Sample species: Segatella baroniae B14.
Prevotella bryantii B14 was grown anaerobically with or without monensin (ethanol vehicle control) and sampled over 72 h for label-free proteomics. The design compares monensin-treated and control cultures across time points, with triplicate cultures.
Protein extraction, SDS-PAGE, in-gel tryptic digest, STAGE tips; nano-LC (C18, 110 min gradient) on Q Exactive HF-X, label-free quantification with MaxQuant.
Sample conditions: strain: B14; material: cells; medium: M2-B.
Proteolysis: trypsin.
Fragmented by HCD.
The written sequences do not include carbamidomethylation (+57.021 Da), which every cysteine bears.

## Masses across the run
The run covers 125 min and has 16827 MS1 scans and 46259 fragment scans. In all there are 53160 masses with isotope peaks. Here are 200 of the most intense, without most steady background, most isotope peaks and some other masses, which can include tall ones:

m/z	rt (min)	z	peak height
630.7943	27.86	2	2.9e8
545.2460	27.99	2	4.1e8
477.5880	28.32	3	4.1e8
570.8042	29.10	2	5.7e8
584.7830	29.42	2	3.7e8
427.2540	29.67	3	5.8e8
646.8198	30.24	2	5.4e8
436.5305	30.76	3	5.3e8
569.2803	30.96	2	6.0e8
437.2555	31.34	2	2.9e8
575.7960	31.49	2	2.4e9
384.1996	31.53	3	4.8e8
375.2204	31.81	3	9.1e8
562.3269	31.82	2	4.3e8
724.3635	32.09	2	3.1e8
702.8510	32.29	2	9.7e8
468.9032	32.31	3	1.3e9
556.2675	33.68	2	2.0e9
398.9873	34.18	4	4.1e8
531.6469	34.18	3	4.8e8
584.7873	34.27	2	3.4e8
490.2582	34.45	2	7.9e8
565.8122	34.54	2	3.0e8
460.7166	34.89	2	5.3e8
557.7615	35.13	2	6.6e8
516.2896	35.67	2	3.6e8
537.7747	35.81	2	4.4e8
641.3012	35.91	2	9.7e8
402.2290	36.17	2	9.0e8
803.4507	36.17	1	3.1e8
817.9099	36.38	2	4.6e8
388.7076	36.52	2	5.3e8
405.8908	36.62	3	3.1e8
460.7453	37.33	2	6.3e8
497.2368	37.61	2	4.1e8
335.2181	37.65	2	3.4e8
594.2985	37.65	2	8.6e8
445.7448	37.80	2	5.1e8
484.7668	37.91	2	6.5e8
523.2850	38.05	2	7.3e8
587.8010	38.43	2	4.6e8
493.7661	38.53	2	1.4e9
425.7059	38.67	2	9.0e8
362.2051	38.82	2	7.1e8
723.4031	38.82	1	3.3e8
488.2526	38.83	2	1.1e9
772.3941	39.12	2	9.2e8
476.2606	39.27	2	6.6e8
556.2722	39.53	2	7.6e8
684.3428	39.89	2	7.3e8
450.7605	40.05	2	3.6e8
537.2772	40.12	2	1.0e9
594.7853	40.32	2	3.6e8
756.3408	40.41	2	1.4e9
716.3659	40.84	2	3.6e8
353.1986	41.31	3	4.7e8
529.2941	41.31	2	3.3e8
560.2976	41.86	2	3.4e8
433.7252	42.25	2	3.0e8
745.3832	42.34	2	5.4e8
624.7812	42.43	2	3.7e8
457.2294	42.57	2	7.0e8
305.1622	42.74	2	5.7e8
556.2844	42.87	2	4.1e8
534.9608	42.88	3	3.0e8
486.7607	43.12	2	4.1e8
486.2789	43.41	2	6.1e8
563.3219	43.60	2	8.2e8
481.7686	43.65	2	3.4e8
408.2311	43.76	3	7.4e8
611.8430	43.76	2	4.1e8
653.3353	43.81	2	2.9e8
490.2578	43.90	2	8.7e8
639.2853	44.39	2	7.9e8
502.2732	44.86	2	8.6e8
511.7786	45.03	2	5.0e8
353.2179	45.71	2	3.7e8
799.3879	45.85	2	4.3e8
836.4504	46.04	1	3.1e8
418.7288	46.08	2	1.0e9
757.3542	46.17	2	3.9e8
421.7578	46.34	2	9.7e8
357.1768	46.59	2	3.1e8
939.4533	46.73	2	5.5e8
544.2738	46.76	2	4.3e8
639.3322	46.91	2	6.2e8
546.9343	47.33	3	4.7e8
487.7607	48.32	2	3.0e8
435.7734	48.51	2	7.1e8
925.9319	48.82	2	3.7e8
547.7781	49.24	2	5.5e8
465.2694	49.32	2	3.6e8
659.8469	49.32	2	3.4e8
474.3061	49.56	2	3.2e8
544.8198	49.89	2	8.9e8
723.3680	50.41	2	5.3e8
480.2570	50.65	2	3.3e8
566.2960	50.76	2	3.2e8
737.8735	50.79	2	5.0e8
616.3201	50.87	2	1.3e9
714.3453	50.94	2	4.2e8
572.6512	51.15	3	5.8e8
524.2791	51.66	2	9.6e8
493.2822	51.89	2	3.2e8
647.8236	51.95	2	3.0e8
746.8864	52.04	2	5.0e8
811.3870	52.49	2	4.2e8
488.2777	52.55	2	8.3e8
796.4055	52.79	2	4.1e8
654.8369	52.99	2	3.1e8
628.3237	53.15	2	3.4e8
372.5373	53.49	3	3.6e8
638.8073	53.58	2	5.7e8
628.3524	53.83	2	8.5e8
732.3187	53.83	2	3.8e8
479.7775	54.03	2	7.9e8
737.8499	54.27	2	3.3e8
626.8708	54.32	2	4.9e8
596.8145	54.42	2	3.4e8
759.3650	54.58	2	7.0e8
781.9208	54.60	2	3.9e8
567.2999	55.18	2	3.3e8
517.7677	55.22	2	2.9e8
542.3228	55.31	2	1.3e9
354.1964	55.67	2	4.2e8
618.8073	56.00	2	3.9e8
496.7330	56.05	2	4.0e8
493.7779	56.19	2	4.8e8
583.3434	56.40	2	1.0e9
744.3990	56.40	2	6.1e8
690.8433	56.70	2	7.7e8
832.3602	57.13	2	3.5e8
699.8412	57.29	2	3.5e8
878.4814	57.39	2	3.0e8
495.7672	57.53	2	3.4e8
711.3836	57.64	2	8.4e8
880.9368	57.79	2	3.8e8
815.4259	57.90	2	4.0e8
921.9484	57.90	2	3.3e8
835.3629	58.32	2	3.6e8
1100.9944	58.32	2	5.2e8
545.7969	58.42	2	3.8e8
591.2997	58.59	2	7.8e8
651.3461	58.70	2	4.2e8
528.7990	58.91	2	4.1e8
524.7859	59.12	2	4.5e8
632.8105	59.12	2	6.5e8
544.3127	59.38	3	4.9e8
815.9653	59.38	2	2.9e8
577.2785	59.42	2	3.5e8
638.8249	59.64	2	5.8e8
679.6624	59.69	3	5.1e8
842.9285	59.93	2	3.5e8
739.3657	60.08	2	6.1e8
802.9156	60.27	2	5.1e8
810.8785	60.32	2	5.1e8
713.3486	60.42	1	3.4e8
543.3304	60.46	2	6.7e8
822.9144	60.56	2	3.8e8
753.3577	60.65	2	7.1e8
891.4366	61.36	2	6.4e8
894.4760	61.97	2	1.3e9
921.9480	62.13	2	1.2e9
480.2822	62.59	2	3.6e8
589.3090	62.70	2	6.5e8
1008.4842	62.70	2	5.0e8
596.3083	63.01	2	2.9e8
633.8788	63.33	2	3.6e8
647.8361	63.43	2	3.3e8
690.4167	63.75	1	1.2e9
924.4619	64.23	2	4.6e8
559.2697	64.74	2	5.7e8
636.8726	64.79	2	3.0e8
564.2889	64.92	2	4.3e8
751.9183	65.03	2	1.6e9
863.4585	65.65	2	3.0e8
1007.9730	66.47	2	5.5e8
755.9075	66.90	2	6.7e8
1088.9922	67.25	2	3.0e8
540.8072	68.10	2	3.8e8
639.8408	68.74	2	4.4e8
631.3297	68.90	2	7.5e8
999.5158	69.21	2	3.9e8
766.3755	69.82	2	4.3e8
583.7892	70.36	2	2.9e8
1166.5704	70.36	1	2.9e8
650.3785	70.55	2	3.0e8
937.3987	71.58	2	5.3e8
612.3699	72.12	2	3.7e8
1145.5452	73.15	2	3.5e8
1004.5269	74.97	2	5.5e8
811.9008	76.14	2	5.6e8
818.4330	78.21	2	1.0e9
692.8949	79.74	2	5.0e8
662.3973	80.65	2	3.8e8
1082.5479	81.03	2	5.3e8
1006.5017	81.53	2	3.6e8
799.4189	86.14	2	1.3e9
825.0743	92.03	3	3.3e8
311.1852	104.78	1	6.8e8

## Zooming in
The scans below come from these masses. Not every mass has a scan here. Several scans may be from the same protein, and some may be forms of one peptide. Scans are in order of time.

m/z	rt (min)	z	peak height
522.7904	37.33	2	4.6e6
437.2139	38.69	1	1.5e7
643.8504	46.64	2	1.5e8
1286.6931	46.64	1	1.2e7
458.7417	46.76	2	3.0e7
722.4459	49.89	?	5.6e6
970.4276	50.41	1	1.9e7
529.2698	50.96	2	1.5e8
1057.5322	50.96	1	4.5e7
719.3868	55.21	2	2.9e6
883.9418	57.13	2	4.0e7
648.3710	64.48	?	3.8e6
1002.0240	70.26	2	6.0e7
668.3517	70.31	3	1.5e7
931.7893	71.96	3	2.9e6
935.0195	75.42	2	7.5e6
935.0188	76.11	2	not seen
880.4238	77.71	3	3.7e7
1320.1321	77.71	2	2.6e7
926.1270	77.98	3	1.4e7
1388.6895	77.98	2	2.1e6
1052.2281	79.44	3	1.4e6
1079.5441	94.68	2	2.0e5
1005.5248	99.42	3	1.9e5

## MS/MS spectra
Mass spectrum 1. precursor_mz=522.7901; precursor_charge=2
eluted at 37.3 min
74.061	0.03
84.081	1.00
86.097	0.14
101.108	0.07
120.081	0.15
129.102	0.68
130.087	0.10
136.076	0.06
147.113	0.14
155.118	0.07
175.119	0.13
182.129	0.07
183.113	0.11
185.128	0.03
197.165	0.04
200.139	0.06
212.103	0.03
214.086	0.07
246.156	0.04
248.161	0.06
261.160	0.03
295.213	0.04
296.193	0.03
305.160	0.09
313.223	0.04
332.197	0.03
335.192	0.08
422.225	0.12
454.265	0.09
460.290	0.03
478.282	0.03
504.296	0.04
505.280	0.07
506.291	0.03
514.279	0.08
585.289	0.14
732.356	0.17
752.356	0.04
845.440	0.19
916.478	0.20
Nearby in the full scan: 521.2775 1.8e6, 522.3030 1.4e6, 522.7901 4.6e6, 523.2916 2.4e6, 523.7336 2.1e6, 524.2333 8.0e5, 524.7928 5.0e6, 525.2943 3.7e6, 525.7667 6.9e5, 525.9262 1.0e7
Sequence: KALFYSSTK
Confidence in the match: 99%
Peak labels: 74.06 (Imm-T), 84.08 (Imm-K-NH3), 86.10 (Imm-L/I), 101.11 (a1), 120.08 (Imm-F), 129.10 (y1-H2O), 130.09 (y1-NH3), 136.08 (Imm-Y), 147.11 (y1), 182.13 (b2-H2O), 183.11 (b2-NH3), 185.13 (int(AL)), 200.14 (b2), 248.16 (y2), 261.16 (int(LF)), 295.21 (b3-H2O), 296.19 (b3-NH3), 313.22 (b3), 332.20 (int(ALF)), 335.19 (y3), 422.23 (y4), 460.29 (b4), 514.28 (precursor-NH3++), 585.29 (y5), 732.36 (y6), 845.44 (y7), 916.48 (y8)

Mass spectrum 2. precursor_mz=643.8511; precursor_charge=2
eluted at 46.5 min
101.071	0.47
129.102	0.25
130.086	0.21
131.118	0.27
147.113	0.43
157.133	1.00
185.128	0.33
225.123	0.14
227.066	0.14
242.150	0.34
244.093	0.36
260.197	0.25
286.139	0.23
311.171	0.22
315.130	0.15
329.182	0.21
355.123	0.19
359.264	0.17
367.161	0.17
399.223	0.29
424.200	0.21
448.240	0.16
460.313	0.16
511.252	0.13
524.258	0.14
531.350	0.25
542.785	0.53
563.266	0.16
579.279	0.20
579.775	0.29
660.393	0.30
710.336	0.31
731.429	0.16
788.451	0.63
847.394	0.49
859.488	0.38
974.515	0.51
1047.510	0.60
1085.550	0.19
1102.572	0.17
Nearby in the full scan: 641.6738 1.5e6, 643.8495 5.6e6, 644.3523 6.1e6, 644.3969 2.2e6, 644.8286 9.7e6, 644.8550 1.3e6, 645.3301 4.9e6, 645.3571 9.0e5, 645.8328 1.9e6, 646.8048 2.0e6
Sequence: AIQDAGAEATVIK
Confidence in the match: 99%
Peak labels: 101.07 (Imm-Q), 129.10 (y1-H2O), 130.09 (y1-NH3), 147.11 (y1), 157.13 (a2), 185.13 (b2), 244.09 (int(QD)), 260.20 (y2), 315.13 (int(QDA)), 359.26 (y3), 460.31 (y4), 531.35 (y5), 542.79 (y11-H2O++), 660.39 (y6), 731.43 (y7), 788.45 (y8), 859.49 (y9), 974.52 (y10), 1085.55 (y11-NH3), 1102.57 (y11)
Likely co-fragmented peptide: IQSIHFDATEK (2+, m/z 644.83): 242.15 (b2), 329.18 (b3), 448.24 (y4), 563.27 (y5), 710.34 (y6), 847.39 (y7), 1047.51 (y9)

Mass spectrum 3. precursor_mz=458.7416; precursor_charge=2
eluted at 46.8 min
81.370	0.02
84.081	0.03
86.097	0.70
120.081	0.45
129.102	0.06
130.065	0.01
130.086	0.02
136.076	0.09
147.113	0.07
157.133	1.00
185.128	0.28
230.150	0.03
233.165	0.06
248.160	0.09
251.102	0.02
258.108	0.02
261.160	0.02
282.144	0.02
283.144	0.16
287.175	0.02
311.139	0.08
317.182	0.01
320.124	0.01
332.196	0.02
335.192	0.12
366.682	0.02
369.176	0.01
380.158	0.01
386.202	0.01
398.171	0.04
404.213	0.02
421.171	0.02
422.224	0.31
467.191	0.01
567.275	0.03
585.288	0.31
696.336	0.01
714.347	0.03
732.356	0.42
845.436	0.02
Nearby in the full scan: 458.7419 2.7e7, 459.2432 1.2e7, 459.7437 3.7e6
Against scan 1, the neutral mass is about 128.10 Da lighter. The peaks in common include scan 1's y1, y2, y3, y4, y5, y6 and y7. Moved by the same mass: that scan's b3 to 185.13 (b2 here), b4 to 332.20 (b3 here).
Sequence: ALFYSSTK
Confidence in the match: 99%
Peak labels: 84.08 (Imm-K-NH3), 86.10 (Imm-L/I), 120.08 (Imm-F), 129.10 (y1-H2O), 130.09 (y1-NH3), 136.08 (Imm-Y), 147.11 (y1), 157.13 (a2), 185.13 (b2), 230.15 (y2-H2O), 233.17 (int(LF-CO)), 248.16 (y2), 251.10 (int(YS)), 261.16 (int(LF)), 283.14 (int(FY-CO)), 311.14 (int(FY)), 317.18 (y3-H2O), 332.20 (b3), 335.19 (y3), 366.68 (y6++), 380.16 (int(FYS-H2O)), 398.17 (int(FYS)), 404.21 (y4-H2O), 422.22 (y4), 567.28 (y5-H2O), 585.29 (y5), 714.35 (y6-H2O), 732.36 (y6), 845.44 (y7)

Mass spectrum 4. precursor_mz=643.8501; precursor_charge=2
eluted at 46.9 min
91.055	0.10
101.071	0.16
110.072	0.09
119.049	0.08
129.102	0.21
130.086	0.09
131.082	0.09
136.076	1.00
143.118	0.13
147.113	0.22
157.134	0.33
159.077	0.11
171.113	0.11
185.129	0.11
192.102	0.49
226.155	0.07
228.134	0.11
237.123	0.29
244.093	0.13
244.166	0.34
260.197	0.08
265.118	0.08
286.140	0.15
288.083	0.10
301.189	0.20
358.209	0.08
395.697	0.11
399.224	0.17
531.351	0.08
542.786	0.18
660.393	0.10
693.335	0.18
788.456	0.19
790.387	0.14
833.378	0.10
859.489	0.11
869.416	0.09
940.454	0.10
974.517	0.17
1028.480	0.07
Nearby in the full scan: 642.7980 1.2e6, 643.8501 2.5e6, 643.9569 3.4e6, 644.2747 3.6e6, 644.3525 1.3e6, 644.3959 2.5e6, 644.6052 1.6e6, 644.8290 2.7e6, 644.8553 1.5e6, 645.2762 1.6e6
Same precursor as scan 2 and at about the same time. The peaks in common include that scan's b2, y1, y2, y5, y6, y8, y9 and y10.
Sequence: AIQDAGAEATVIK
Confidence in the match: 99%
Peak labels: 101.07 (Imm-Q), 129.10 (y1-H2O), 130.09 (y1-NH3), 147.11 (y1), 157.13 (a2), 185.13 (b2), 244.09 (int(DAG)), 260.20 (y2), 531.35 (y5), 542.79 (y11-H2O++), 660.39 (y6), 788.46 (y8), 859.49 (y9), 974.52 (y10)

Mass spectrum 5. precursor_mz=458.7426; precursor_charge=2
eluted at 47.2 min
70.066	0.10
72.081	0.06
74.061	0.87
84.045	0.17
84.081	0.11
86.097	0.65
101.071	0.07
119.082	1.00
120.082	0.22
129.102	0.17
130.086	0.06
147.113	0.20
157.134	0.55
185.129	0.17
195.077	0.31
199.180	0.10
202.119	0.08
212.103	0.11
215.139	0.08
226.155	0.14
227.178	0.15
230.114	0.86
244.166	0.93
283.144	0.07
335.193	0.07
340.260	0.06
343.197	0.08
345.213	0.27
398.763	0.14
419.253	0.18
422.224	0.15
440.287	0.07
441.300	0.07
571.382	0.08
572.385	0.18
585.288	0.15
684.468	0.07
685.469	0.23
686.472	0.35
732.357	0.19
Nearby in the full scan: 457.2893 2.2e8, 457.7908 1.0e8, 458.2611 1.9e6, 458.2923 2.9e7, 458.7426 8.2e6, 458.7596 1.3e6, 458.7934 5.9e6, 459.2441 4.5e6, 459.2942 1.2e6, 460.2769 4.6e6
Same precursor as scan 3 and at about the same time. Shared peaks include scan 3's b2, y1, y3, y4, y5 and y6.
Sequence: ALFYSSTK
Confidence in the match: 99%
Peak labels: 74.06 (Imm-T), 84.08 (Imm-K-NH3), 86.10 (Imm-L/I), 120.08 (Imm-F), 129.10 (y1-H2O), 130.09 (y1-NH3), 147.11 (y1), 157.13 (a2), 185.13 (b2), 335.19 (y3), 422.22 (y4), 585.29 (y5), 732.36 (y6)
Likely co-fragmented peptide: TQIIITPK (2+, m/z 457.29): 230.11 (b2), 244.17 (y2), 343.20 (b3), 345.21 (y3), 571.38 (y5), 684.47 (y6)

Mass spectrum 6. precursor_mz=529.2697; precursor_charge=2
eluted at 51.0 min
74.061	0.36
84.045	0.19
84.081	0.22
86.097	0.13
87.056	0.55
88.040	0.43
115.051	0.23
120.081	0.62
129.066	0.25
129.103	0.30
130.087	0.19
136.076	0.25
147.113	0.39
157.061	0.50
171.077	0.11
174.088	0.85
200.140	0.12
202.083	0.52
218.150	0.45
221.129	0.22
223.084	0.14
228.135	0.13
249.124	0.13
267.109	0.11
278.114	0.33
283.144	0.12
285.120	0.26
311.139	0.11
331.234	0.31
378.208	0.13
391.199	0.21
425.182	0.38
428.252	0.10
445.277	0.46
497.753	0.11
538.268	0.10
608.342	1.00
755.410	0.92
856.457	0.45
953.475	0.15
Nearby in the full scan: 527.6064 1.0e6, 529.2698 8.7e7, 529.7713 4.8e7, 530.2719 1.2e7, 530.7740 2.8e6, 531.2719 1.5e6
Sequence: NSTFYNLAK
Confidence in the match: 99%
Peak labels: 74.06 (Imm-T), 84.08 (Imm-K-NH3), 86.10 (Imm-L/I), 87.06 (a1), 120.08 (Imm-F), 129.10 (y1-H2O), 130.09 (y1-NH3), 136.08 (Imm-Y), 147.11 (y1), 174.09 (a2), 200.14 (y2-H2O), 202.08 (b2), 218.15 (y2), 221.13 (int(TF-CO)), 228.14 (int(NL)), 249.12 (int(TF)), 278.11 (int(YN)), 283.14 (int(FY-CO)), 285.12 (b3-H2O), 311.14 (int(FY)), 331.23 (y3), 378.21 (y6++), 391.20 (int(YNL)), 425.18 (int(FYN)), 428.25 (y4-NH3), 445.28 (y4), 538.27 (int(FYNL)), 608.34 (y5), 755.41 (y6), 856.46 (y7)

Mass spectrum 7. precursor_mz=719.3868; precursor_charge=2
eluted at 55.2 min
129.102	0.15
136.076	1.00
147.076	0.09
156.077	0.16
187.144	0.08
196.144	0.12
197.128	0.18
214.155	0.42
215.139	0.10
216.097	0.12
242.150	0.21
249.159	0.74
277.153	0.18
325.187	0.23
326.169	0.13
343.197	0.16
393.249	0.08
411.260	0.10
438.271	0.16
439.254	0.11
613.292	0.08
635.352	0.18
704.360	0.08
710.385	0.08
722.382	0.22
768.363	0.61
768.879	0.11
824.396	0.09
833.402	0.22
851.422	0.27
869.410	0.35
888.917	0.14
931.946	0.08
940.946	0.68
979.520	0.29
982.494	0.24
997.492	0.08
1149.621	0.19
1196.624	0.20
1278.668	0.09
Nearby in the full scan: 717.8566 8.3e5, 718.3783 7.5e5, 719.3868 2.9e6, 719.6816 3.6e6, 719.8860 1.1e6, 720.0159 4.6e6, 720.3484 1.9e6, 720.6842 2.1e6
Sequence: QITILTPANSTAAH
Confidence in the match: 90%
Peak labels: 156.08 (y1), 214.16 (a2), 242.15 (b2), 325.19 (b3-H2O), 326.17 (b3-NH3), 343.20 (b3), 438.27 (b4-H2O), 439.25 (b4-NH3), 710.39 (precursor-H2O++), 768.36 (y8), 869.41 (y9), 982.49 (y10), 1196.62 (y12)

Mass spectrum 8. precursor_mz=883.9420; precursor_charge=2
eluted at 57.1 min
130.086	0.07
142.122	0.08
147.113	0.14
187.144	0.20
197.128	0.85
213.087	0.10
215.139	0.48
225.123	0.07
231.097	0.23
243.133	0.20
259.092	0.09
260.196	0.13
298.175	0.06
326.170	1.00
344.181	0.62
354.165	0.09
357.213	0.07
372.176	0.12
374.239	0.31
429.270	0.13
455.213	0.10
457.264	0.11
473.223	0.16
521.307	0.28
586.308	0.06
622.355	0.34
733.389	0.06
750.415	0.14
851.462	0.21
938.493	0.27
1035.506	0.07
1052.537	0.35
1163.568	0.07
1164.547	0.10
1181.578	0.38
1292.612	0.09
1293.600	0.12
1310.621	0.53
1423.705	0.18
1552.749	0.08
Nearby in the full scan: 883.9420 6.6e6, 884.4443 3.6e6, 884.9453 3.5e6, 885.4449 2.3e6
Sequence: LTEIEENSTQTFNIK
Confidence in the match: 99%
Peak labels: 130.09 (y1-NH3), 147.11 (y1), 187.14 (a2), 197.13 (b2-H2O), 213.09 (int(TE-H2O)), 215.14 (b2), 225.12 (int(EI-H2O)), 231.10 (int(TE)), 243.13 (int(EI)), 259.09 (int(EE)), 260.20 (y2), 326.17 (b3-H2O), 344.18 (b3), 354.17 (int(EIE-H2O)), 357.21 (y3-NH3), 372.18 (int(EIE)), 374.24 (y3), 429.27 (a4), 457.26 (b4), 473.22 (int(TEIE)), 521.31 (y4), 586.31 (b5), 622.36 (y5), 733.39 (y6-NH3), 750.42 (y6), 851.46 (y7), 938.49 (y8), 1035.51 (y9-NH3), 1052.54 (y9), 1163.57 (y10-H2O), 1164.55 (y10-NH3), 1181.58 (y10), 1292.61 (y11-H2O), 1293.60 (y11-NH3), 1310.62 (y11), 1423.71 (y12), 1552.75 (y13)

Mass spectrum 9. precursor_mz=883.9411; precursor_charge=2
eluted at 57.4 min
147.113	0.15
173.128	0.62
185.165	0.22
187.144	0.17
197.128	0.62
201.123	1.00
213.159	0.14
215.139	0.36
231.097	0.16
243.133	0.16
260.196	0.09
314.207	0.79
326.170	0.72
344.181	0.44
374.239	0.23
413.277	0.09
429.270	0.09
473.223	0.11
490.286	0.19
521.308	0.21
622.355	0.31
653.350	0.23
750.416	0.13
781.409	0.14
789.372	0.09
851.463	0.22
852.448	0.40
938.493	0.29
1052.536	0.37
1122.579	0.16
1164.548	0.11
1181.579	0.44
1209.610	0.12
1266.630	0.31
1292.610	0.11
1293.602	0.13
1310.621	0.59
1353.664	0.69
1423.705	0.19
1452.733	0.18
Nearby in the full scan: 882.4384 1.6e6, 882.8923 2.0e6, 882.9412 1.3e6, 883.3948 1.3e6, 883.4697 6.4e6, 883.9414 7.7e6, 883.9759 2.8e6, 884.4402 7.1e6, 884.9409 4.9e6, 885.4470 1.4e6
The same precursor as scan 8 and at about the same time. Shared peaks include scan 8's y5, y6, y7, y8, y9, y10, y11 and y12.
Sequence: LTEIEENSTQTFNIK
Confidence in the match: 99%
Peak labels: 147.11 (y1), 187.14 (a2), 197.13 (b2-H2O), 215.14 (b2), 231.10 (int(TE)), 243.13 (int(EI)), 260.20 (y2), 326.17 (b3-H2O), 344.18 (b3), 374.24 (y3), 473.22 (int(TEIE)), 521.31 (y4), 622.36 (y5), 750.42 (y6), 851.46 (y7), 938.49 (y8), 1052.54 (y9), 1164.55 (y10-NH3), 1181.58 (y10), 1292.61 (y11-H2O), 1293.60 (y11-NH3), 1310.62 (y11), 1423.71 (y12)
Likely co-fragmented peptide: TVLVSGSGNVAQYTIEK (2+, m/z 883.47): 201.12 (b2), 314.21 (b3), 413.28 (b4), 490.29 (y4), 653.35 (y5), 781.41 (y6), 852.45 (y7), 1122.58 (y10), 1209.61 (y11), 1266.63 (y12), 1353.66 (y13), 1452.73 (y14)

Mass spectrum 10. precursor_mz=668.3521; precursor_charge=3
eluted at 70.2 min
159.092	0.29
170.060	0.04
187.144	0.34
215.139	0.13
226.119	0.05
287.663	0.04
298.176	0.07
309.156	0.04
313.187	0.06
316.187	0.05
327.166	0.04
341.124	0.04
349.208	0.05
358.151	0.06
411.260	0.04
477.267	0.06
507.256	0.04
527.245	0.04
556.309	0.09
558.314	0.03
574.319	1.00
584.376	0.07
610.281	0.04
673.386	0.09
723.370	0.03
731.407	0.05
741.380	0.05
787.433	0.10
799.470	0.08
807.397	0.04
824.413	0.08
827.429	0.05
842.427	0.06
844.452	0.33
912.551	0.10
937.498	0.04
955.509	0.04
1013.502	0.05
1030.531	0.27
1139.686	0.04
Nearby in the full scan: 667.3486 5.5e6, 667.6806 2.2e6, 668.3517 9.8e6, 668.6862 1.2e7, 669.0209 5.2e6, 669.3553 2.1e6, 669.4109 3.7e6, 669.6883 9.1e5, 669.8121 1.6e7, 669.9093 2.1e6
Sequence: TLTIENSTIWGNVPGATTK
Confidence in the match: 99%
Peak labels: 159.09 (Imm-W), 187.14 (a2), 215.14 (b2), 226.12 (int(PGA)), 287.66 (y6++), 298.18 (b3-H2O), 316.19 (b3), 327.17 (int(PGAT)), 349.21 (y3), 358.15 (int(WGN)), 411.26 (b4-H2O), 477.27 (y5), 507.26 (y10-NH3++), 556.31 (y6-H2O), 558.31 (b5), 574.32 (y6), 673.39 (y7), 723.37 (y14++), 741.38 (b7-H2O), 787.43 (y8), 827.43 (y9-NH3), 842.43 (b8-H2O), 844.45 (y9), 955.51 (b9-H2O), 1013.50 (y10-NH3), 1030.53 (y10)

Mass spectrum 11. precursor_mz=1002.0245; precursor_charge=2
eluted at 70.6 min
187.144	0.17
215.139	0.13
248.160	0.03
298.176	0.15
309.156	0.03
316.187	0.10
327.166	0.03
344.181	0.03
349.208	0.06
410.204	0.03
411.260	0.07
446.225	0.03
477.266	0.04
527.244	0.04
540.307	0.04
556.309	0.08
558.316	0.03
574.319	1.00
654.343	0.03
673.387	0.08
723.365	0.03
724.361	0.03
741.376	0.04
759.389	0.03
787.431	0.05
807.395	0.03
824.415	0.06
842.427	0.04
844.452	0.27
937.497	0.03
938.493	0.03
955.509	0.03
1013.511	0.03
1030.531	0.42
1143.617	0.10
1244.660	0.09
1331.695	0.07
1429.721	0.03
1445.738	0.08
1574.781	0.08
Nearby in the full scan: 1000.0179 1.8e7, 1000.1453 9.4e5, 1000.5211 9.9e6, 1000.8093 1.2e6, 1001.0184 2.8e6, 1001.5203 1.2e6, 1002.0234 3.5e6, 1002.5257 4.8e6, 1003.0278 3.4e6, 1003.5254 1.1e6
The same neutral mass as scan 10, at another charge and at about the same time. Recurring here: scan 10's y3, y5, y6, y7, y8, y9, y10 and y14++.
Sequence: TLTIENSTIWGNVPGATTK
Confidence in the match: 99%
Peak labels: 187.14 (a2), 215.14 (b2), 248.16 (y2), 298.18 (b3-H2O), 316.19 (b3), 327.17 (int(PGAT)), 344.18 (int(TIE)), 349.21 (y3), 411.26 (b4-H2O), 477.27 (y5), 540.31 (b5-H2O), 556.31 (y6-H2O), 558.32 (b5), 574.32 (y6), 654.34 (b6-H2O), 673.39 (y7), 723.37 (y14++), 741.38 (b7-H2O), 759.39 (b7), 787.43 (y8), 842.43 (b8-H2O), 844.45 (y9), 955.51 (b9-H2O), 1013.51 (y10-NH3), 1030.53 (y10), 1143.62 (y11), 1244.66 (y12), 1331.70 (y13), 1429.72 (b13), 1445.74 (y14), 1574.78 (y15)

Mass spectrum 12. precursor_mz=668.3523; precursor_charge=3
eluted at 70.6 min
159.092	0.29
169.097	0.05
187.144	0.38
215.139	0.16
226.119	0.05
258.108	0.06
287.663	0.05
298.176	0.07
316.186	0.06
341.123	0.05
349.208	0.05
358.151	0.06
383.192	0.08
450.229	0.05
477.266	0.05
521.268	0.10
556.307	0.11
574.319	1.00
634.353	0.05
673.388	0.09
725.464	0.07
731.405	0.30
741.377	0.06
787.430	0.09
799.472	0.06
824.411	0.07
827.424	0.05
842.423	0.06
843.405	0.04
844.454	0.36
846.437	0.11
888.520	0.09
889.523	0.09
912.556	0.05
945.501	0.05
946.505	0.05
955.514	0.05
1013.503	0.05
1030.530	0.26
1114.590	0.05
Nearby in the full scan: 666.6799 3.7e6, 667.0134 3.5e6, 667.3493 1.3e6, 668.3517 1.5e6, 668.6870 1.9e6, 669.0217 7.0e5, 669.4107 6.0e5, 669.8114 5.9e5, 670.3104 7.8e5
Same precursor as scan 10 and at about the same time. Shared peaks include that scan's y3, y5, y6, y6++, y7, y8, y9 and y10.
Sequence: TLTIENSTIWGNVPGATTK
Confidence in the match: 99%
Peak labels: 159.09 (Imm-W), 187.14 (a2), 215.14 (b2), 226.12 (int(PGA)), 287.66 (y6++), 298.18 (b3-H2O), 316.19 (b3), 349.21 (y3), 358.15 (int(WGN)), 477.27 (y5), 556.31 (y6-H2O), 574.32 (y6), 673.39 (y7), 741.38 (b7-H2O), 787.43 (y8), 827.42 (y9-NH3), 842.42 (b8-H2O), 843.41 (b8-NH3), 844.45 (y9), 955.51 (b9-H2O), 1013.50 (y10-NH3), 1030.53 (y10)

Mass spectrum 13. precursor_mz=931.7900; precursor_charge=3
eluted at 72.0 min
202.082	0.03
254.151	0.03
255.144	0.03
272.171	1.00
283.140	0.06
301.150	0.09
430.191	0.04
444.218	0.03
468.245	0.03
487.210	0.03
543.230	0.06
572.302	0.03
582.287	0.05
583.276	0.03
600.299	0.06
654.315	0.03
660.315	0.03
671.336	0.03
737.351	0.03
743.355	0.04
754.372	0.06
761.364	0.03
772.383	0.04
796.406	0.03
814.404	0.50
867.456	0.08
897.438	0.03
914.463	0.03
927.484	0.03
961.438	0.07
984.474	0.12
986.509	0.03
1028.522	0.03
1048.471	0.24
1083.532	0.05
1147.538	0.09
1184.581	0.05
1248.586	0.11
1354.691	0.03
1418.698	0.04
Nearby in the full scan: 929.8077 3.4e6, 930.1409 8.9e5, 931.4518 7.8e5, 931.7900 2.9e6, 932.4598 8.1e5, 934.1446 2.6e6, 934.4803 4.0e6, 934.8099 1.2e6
Sequence: NSVEGIATITSTAEGLTVSM[Oxidation]PSSVGDPR at M+1
Confidence in the match: 99%
Peak labels: 202.08 (b2), 255.14 (y2-NH3), 272.17 (y2), 283.14 (b3-H2O), 301.15 (b3), 430.19 (b4), 444.22 (y4), 487.21 (b5), 572.30 (a6), 582.29 (b6-H2O), 583.28 (b6-NH3), 600.30 (b6), 671.34 (b7), 754.37 (b8-H2O), 772.38 (b8), 814.40 (y8), 867.46 (b9-H2O), 897.44 (y9-CH4SO), 961.44 (y9), 984.47 (y10-CH4SO), 986.51 (b10), 1048.47 (y10), 1147.54 (y11), 1184.58 (y12-CH4SO), 1248.59 (y12), 1354.69 (y14-CH4SO), 1418.70 (y14)

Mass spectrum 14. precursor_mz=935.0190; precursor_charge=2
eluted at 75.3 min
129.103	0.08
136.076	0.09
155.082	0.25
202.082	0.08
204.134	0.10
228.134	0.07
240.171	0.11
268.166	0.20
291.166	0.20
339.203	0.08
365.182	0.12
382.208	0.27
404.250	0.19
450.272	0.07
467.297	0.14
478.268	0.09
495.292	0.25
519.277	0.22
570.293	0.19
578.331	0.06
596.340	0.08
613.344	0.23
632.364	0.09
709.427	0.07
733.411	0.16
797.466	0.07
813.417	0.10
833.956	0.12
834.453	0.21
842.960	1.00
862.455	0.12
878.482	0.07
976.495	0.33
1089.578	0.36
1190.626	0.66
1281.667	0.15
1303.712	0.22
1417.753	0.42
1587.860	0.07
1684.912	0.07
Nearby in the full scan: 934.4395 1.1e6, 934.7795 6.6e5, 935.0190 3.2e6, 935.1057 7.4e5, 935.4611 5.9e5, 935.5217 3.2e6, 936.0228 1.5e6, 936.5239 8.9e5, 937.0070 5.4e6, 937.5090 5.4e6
Sequence: LAPGINLTLNETIDLSGK
Confidence in the match: 99%
Peak labels: 129.10 (y1-H2O), 155.08 (int(PG)), 204.13 (y2), 228.13 (int(IN)), 268.17 (int(PGI)), 291.17 (y3), 339.20 (b4), 382.21 (int(PGIN)), 404.25 (y4), 495.29 (int(PGINL)), 519.28 (y5), 596.34 (int(PGINLT)), 632.36 (y6), 733.41 (y7), 833.96 (y16-H2O++), 834.45 (y16-NH3++), 842.96 (y16++), 862.46 (y8), 878.48 (y17++), 976.50 (y9), 1089.58 (y10), 1190.63 (y11), 1303.71 (y12), 1417.75 (y13), 1587.86 (y15), 1684.91 (y16)

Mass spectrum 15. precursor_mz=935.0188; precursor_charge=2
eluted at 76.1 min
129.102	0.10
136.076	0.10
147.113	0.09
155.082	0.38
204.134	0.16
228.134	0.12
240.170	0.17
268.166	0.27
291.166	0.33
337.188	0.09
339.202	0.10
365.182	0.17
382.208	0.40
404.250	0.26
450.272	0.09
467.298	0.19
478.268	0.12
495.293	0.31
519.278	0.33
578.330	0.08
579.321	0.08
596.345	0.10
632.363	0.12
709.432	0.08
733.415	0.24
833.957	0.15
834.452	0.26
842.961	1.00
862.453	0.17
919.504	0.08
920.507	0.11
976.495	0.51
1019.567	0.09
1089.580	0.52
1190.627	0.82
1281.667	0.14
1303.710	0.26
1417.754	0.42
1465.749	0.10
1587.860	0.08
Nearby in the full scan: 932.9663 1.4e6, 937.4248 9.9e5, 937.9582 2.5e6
The same precursor as scan 14. Recurring here: that scan's y8, y9, y10, y11, y12, y13, y15 and y16++.
Sequence: LAPGINLTLNETIDLSGK
Confidence in the match: 99%
Peak labels: 129.10 (y1-H2O), 147.11 (y1), 155.08 (int(PG)), 204.13 (y2), 228.13 (int(IN)), 268.17 (int(PGI)), 291.17 (y3), 339.20 (b4), 382.21 (int(PGIN)), 404.25 (y4), 495.29 (int(PGINL)), 519.28 (y5), 596.35 (int(PGINLT)), 632.36 (y6), 733.42 (y7), 833.96 (y16-H2O++), 834.45 (y16-NH3++), 842.96 (y16++), 862.45 (y8), 976.50 (y9), 1089.58 (y10), 1190.63 (y11), 1303.71 (y12), 1417.75 (y13), 1587.86 (y15)

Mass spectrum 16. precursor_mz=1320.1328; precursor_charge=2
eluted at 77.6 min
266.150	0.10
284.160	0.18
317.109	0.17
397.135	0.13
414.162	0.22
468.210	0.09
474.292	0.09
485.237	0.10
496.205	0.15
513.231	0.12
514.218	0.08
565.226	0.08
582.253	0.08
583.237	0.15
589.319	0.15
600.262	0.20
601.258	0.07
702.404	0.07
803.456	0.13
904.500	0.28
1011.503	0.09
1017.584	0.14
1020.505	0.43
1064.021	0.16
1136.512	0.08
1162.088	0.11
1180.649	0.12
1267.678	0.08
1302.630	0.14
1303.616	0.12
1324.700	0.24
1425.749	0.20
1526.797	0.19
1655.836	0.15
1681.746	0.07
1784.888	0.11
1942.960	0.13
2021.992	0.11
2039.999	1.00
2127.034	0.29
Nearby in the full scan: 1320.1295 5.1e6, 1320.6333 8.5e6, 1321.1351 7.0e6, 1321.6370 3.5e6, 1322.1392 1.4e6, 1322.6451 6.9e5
Sequence: SDNPVSPGTEETTGSYITTIDDLVK
Confidence in the match: 99%
Peak labels: 266.15 (int(PVS-H2O)), 284.16 (int(PVS)), 317.11 (b3), 397.14 (b4-NH3), 414.16 (b4), 474.29 (y4), 485.24 (a5), 496.21 (b5-NH3), 513.23 (b5), 514.22 (int(PGTEE)), 582.25 (b6-H2O), 583.24 (b6-NH3), 589.32 (y5), 600.26 (b6), 702.40 (y6), 803.46 (y7), 904.50 (y8), 1011.50 (y19-H2O++), 1017.58 (y9), 1020.51 (y19++), 1064.02 (y20++), 1162.09 (y22++), 1180.65 (y10), 1267.68 (y11), 1324.70 (y12), 1425.75 (y13), 1526.80 (y14), 1655.84 (y15), 1784.89 (y16), 1942.96 (y18), 2021.99 (y19-H2O), 2040.00 (y19), 2127.03 (y20)

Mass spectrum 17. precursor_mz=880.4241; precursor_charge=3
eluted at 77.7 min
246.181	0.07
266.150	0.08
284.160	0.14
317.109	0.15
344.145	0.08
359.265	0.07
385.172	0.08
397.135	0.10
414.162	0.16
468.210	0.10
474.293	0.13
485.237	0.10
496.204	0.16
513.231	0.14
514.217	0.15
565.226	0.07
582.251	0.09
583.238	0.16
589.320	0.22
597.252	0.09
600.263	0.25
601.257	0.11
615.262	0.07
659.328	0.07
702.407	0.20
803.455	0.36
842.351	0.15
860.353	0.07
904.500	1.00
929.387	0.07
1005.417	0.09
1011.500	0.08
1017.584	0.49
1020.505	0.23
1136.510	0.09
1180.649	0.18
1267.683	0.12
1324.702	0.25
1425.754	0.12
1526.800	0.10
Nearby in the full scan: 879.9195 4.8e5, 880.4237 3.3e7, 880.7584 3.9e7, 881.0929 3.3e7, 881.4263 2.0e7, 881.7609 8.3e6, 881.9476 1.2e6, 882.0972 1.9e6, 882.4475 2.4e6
The same neutral mass as scan 16, at another charge and at about the same time. The peaks in common include scan 16's y8, y9, y10, y11, y12, y13, y14 and y19++.
Sequence: SDNPVSPGTEETTGSYITTIDDLVK
Confidence in the match: 99%
Peak labels: 246.18 (y2), 266.15 (int(PVS-H2O)), 284.16 (int(PVS)), 317.11 (b3), 344.15 (int(IDD)), 359.27 (y3), 385.17 (int(PGTE)), 397.14 (b4-NH3), 414.16 (b4), 474.29 (y4), 485.24 (a5), 496.20 (b5-NH3), 513.23 (b5), 514.22 (int(PGTEE)), 582.25 (b6-H2O), 583.24 (b6-NH3), 589.32 (y5), 600.26 (b6), 615.26 (int(PGTEET)), 702.41 (y6), 803.46 (y7), 904.50 (y8), 1011.50 (y19-H2O++), 1017.58 (y9), 1020.51 (y19++), 1180.65 (y10), 1267.68 (y11), 1324.70 (y12), 1425.75 (y13), 1526.80 (y14)

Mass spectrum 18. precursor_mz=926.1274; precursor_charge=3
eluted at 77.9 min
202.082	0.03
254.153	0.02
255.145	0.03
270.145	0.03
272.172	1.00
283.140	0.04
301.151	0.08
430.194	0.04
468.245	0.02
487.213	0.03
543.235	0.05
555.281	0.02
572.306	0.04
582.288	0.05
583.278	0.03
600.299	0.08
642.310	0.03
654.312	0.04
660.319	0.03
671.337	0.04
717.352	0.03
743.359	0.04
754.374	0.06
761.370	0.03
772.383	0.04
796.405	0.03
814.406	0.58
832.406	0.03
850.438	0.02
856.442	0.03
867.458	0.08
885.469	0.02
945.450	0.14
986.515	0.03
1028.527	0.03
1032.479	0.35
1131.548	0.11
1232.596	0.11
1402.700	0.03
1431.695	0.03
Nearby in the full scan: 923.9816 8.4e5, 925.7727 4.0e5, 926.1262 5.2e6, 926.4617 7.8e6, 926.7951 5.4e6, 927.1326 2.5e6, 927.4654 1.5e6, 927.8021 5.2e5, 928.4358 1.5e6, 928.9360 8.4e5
Sequence: NSVEGIATITSTAEGLTVSMPSSVGDPR
Confidence in the match: 99%
Peak labels: 202.08 (b2), 255.15 (y2-NH3), 272.17 (y2), 283.14 (b3-H2O), 301.15 (b3), 430.19 (b4), 487.21 (b5), 572.31 (a6), 582.29 (b6-H2O), 583.28 (b6-NH3), 600.30 (b6), 654.31 (b7-NH3), 671.34 (b7), 717.35 (y7), 754.37 (b8-H2O), 772.38 (b8), 814.41 (y8), 867.46 (b9-H2O), 885.47 (b9), 945.45 (y9), 986.52 (b10), 1032.48 (y10), 1131.55 (y11), 1232.60 (y12), 1402.70 (y14), 1431.70 (b15)

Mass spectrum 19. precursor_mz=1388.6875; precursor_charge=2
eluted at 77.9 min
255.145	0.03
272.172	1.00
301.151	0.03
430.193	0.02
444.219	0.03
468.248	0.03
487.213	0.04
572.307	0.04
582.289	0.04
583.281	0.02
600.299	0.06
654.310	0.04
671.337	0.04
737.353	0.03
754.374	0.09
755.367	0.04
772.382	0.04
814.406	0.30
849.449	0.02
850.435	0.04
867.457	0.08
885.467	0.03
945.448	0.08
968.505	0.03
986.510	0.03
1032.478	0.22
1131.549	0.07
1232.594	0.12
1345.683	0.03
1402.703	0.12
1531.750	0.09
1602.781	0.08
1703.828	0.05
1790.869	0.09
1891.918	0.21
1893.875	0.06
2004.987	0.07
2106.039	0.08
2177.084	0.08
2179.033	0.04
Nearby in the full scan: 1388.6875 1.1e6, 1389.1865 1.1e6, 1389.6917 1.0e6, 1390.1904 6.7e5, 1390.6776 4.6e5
Same neutral mass as scan 18, in a different charge state and at about the same time. The peaks in common include that scan's b10, y2, y8, y9, y10, y11, y12 and y14.
Sequence: NSVEGIATITSTAEGLTVSMPSSVGDPR
Confidence in the match: 99%
Peak labels: 255.15 (y2-NH3), 272.17 (y2), 301.15 (b3), 430.19 (b4), 444.22 (y4), 487.21 (b5), 572.31 (a6), 582.29 (b6-H2O), 600.30 (b6), 654.31 (b7-NH3), 671.34 (b7), 754.37 (b8-H2O), 772.38 (b8), 814.41 (y8), 867.46 (b9-H2O), 885.47 (b9), 945.45 (y9), 968.51 (b10-H2O), 986.51 (b10), 1032.48 (y10), 1131.55 (y11), 1232.59 (y12), 1345.68 (y13), 1402.70 (y14), 1531.75 (y15), 1602.78 (y16), 1703.83 (y17), 1790.87 (y18), 1891.92 (y19), 2004.99 (y20), 2106.04 (y21), 2177.08 (y22)

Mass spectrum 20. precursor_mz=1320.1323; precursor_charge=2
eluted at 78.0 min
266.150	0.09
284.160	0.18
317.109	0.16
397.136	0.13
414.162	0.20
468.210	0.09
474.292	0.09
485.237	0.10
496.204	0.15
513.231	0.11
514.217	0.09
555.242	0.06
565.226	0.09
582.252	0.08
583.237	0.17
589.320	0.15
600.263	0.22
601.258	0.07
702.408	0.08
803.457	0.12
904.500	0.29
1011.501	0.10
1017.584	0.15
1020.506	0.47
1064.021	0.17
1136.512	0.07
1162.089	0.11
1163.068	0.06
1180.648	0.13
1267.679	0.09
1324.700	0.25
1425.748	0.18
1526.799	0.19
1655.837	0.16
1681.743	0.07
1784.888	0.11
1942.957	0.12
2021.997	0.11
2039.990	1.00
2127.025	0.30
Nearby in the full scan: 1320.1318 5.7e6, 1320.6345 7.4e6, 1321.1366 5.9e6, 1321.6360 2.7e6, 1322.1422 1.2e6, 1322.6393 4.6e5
The same neutral mass as scan 17, in a different charge state and at about the same time. The peaks in common include that scan's y8, y9, y10, y11, y12, y13, y14 and y19++.
Sequence: SDNPVSPGTEETTGSYITTIDDLVK
Confidence in the match: 99%
Peak labels: 266.15 (int(PVS-H2O)), 284.16 (int(PVS)), 317.11 (b3), 397.14 (b4-NH3), 414.16 (b4), 474.29 (y4), 485.24 (a5), 496.20 (b5-NH3), 513.23 (b5), 514.22 (int(PGTEE)), 582.25 (b6-H2O), 583.24 (b6-NH3), 589.32 (y5), 600.26 (b6), 702.41 (y6), 803.46 (y7), 904.50 (y8), 1011.50 (y19-H2O++), 1017.58 (y9), 1020.51 (y19++), 1064.02 (y20++), 1162.09 (y22++), 1180.65 (y10), 1267.68 (y11), 1324.70 (y12), 1425.75 (y13), 1526.80 (y14), 1655.84 (y15), 1784.89 (y16), 1942.96 (y18), 2022.00 (y19-H2O), 2039.99 (y19), 2127.03 (y20)

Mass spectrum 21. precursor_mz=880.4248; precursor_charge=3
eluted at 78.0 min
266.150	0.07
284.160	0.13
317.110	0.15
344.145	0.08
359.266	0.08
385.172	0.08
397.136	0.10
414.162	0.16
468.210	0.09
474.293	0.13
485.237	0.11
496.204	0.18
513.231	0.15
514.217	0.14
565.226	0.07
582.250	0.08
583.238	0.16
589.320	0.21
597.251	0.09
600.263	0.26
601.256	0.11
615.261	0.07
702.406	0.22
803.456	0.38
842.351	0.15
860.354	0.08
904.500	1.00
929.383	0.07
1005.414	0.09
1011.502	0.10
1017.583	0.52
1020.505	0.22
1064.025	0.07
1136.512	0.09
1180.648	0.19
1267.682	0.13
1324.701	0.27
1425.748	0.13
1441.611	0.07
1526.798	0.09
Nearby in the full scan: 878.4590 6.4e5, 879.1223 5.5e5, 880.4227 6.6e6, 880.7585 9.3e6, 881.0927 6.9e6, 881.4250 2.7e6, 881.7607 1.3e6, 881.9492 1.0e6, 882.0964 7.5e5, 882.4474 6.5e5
The same neutral mass as scan 16, at another charge and at about the same time. The peaks in common include scan 16's y9, y10, y11, y12, y13, y14, y19++ and y20++.
Sequence: SDNPVSPGTEETTGSYITTIDDLVK
Confidence in the match: 99%
Peak labels: 266.15 (int(PVS-H2O)), 284.16 (int(PVS)), 317.11 (b3), 344.15 (int(IDD)), 359.27 (y3), 385.17 (int(PGTE)), 397.14 (b4-NH3), 414.16 (b4), 474.29 (y4), 485.24 (a5), 496.20 (b5-NH3), 513.23 (b5), 514.22 (int(PGTEE)), 582.25 (b6-H2O), 583.24 (b6-NH3), 589.32 (y5), 600.26 (b6), 615.26 (int(PGTEET)), 702.41 (y6), 803.46 (y7), 904.50 (y8), 1011.50 (y19-H2O++), 1017.58 (y9), 1020.51 (y19++), 1064.03 (y20++), 1180.65 (y10), 1267.68 (y11), 1324.70 (y12), 1425.75 (y13), 1441.61 (b15-H2O), 1526.80 (y14)

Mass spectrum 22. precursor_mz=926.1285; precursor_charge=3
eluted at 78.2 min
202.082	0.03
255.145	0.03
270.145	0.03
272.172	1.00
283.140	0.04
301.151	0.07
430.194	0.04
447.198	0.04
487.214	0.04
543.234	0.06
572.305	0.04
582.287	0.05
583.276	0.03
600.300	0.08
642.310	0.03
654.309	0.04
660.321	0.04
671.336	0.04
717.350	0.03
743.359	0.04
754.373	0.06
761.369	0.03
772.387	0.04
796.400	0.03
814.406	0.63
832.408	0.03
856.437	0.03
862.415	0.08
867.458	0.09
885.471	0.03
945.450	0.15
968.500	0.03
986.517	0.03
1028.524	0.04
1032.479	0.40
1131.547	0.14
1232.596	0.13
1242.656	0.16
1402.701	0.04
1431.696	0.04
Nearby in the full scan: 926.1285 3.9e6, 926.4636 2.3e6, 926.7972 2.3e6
The same neutral mass as scan 19, in a different charge state and at about the same time. The peaks in common include that scan's b10, y2, y8, y9, y10, y11, y12 and y14.
Sequence: NSVEGIATITSTAEGLTVSMPSSVGDPR
Confidence in the match: 99%
Peak labels: 202.08 (b2), 255.15 (y2-NH3), 272.17 (y2), 283.14 (b3-H2O), 301.15 (b3), 430.19 (b4), 487.21 (b5), 572.31 (a6), 582.29 (b6-H2O), 583.28 (b6-NH3), 600.30 (b6), 654.31 (b7-NH3), 671.34 (b7), 717.35 (y7), 754.37 (b8-H2O), 772.39 (b8), 796.40 (y8-H2O), 814.41 (y8), 867.46 (b9-H2O), 885.47 (b9), 945.45 (y9), 968.50 (b10-H2O), 986.52 (b10), 1032.48 (y10), 1131.55 (y11), 1232.60 (y12), 1402.70 (y14), 1431.70 (b15)

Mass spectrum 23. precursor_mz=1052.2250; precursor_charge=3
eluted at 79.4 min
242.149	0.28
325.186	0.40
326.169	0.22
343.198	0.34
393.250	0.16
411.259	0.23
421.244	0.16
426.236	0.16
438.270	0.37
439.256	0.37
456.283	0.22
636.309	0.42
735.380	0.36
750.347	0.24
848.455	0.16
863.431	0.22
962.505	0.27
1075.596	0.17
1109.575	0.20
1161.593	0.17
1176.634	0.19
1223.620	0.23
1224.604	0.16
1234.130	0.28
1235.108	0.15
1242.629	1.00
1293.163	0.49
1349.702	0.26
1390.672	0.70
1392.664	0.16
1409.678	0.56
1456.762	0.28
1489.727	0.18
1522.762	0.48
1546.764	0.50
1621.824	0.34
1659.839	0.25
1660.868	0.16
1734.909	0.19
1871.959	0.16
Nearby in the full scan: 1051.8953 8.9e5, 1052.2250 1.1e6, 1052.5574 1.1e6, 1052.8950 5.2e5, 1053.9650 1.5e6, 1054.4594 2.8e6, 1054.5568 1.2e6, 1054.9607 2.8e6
Sequence: QITILTPANSTAAHLVLGENGGFIVNNNFK at M+1
Confidence in the match: 99%
Peak labels: 242.15 (b2), 325.19 (b3-H2O), 326.17 (b3-NH3), 343.20 (b3), 438.27 (b4-H2O), 439.26 (b4-NH3), 456.28 (b4), 636.31 (y5), 735.38 (y6), 848.46 (y7), 1109.58 (y10), 1223.62 (y11), 1234.13 (y24-NH3++), 1242.63 (y24++), 1293.16 (y25++), 1349.70 (y26++), 1392.66 (y13-NH3), 1409.68 (y13), 1456.76 (y28++), 1522.76 (y14), 1621.82 (y15), 1734.91 (y16), 1871.96 (y17)

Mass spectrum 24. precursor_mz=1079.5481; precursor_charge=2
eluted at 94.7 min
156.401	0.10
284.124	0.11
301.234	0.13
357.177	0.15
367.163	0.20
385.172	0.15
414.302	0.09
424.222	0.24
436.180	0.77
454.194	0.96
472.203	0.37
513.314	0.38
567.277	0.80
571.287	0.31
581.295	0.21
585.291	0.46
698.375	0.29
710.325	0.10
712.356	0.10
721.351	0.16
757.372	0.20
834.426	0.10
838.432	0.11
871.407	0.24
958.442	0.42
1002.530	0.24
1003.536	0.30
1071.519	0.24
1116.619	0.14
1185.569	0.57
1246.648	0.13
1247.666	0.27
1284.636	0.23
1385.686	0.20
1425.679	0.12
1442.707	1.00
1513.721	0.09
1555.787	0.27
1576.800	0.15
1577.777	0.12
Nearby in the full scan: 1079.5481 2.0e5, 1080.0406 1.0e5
Sequence: no confident match

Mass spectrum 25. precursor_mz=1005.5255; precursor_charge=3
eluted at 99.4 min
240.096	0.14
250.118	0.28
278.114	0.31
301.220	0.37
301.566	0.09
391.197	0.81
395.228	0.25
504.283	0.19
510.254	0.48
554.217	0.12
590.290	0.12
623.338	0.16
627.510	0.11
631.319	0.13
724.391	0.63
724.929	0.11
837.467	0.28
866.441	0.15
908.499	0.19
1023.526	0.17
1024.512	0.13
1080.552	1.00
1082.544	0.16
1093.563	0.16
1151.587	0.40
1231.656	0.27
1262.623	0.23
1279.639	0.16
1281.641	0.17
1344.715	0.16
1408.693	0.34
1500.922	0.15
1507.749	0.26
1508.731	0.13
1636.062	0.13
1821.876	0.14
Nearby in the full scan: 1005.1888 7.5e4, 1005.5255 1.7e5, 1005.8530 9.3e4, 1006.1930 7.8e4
Sequence: NYLITNFNIVNSLVEQAGDAITIDFTK at M+1
Confidence in the match: 95%
Peak labels: 250.12 (a2), 278.11 (b2), 391.20 (b3), 395.23 (y3), 504.28 (b4), 510.25 (y4), 623.34 (y5), 631.32 (y12-H2O++), 724.39 (y6), 837.47 (y7), 866.44 (b7), 908.50 (y8), 1023.53 (y9), 1080.55 (y10), 1093.56 (b9), 1151.59 (y11), 1262.62 (y12-NH3), 1279.64 (y12), 1408.69 (y13), 1507.75 (y14)

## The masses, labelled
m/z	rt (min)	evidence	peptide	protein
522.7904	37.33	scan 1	KALFYSSTK	Putative lipoprotein (D8DU09)
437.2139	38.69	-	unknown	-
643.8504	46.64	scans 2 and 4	AIQDAGAEATVIK	Putative lipoprotein (D8DU09)
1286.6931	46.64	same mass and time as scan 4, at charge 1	AIQDAGAEATVIK	Putative lipoprotein (D8DU09)
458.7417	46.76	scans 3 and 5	ALFYSSTK	Putative lipoprotein (D8DU09)
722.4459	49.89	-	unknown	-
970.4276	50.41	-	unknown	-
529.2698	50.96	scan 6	NSTFYNLAK	Putative lipoprotein (D8DU09)
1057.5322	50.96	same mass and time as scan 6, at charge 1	NSTFYNLAK	Putative lipoprotein (D8DU09)
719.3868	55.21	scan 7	QITILTPANSTAAH	Putative lipoprotein (D8DU09)
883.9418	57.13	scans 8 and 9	LTEIEENSTQTFNIK	Putative lipoprotein (D8DU09)
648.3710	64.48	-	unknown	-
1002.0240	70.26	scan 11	TLTIENSTIWGNVPGATTK	Putative lipoprotein (D8DU09)
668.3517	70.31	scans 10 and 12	TLTIENSTIWGNVPGATTK	Putative lipoprotein (D8DU09)
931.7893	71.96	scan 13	NSVEGIATITSTAEGLTVSM[Oxidation]PSSVGDPR at M+1	Putative lipoprotein (D8DU09)
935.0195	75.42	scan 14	LAPGINLTLNETIDLSGK	Putative lipoprotein (D8DU09)
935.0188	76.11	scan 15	LAPGINLTLNETIDLSGK	Putative lipoprotein (D8DU09)
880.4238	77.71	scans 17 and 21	SDNPVSPGTEETTGSYITTIDDLVK	Putative lipoprotein (D8DU09)
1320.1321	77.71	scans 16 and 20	SDNPVSPGTEETTGSYITTIDDLVK	Putative lipoprotein (D8DU09)
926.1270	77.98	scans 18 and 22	NSVEGIATITSTAEGLTVSMPSSVGDPR	Putative lipoprotein (D8DU09)
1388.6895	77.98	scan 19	NSVEGIATITSTAEGLTVSMPSSVGDPR	Putative lipoprotein (D8DU09)
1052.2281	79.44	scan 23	QITILTPANSTAAHLVLGENGGFIVNNNFK at M+1	Putative lipoprotein (D8DU09)
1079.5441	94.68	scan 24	unknown	-
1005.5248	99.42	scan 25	NYLITNFNIVNSLVEQAGDAITIDFTK at M+1	Putative lipoprotein (D8DU09)

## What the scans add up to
- Scans 1, 2, 3, 4, 5, 6, 7, 8, 9, 10, 11, 12, 13, 14, 15, 16, 17, 18, 19, 20, 21, 22, 23 and 25: 12 peptides of Putative lipoprotein (PBR_1569, D8DU09, Segatella baroniae). These scans cover residues 29-114, 157-192, 198-216, 227-250 and 327-354 of its 357 residues.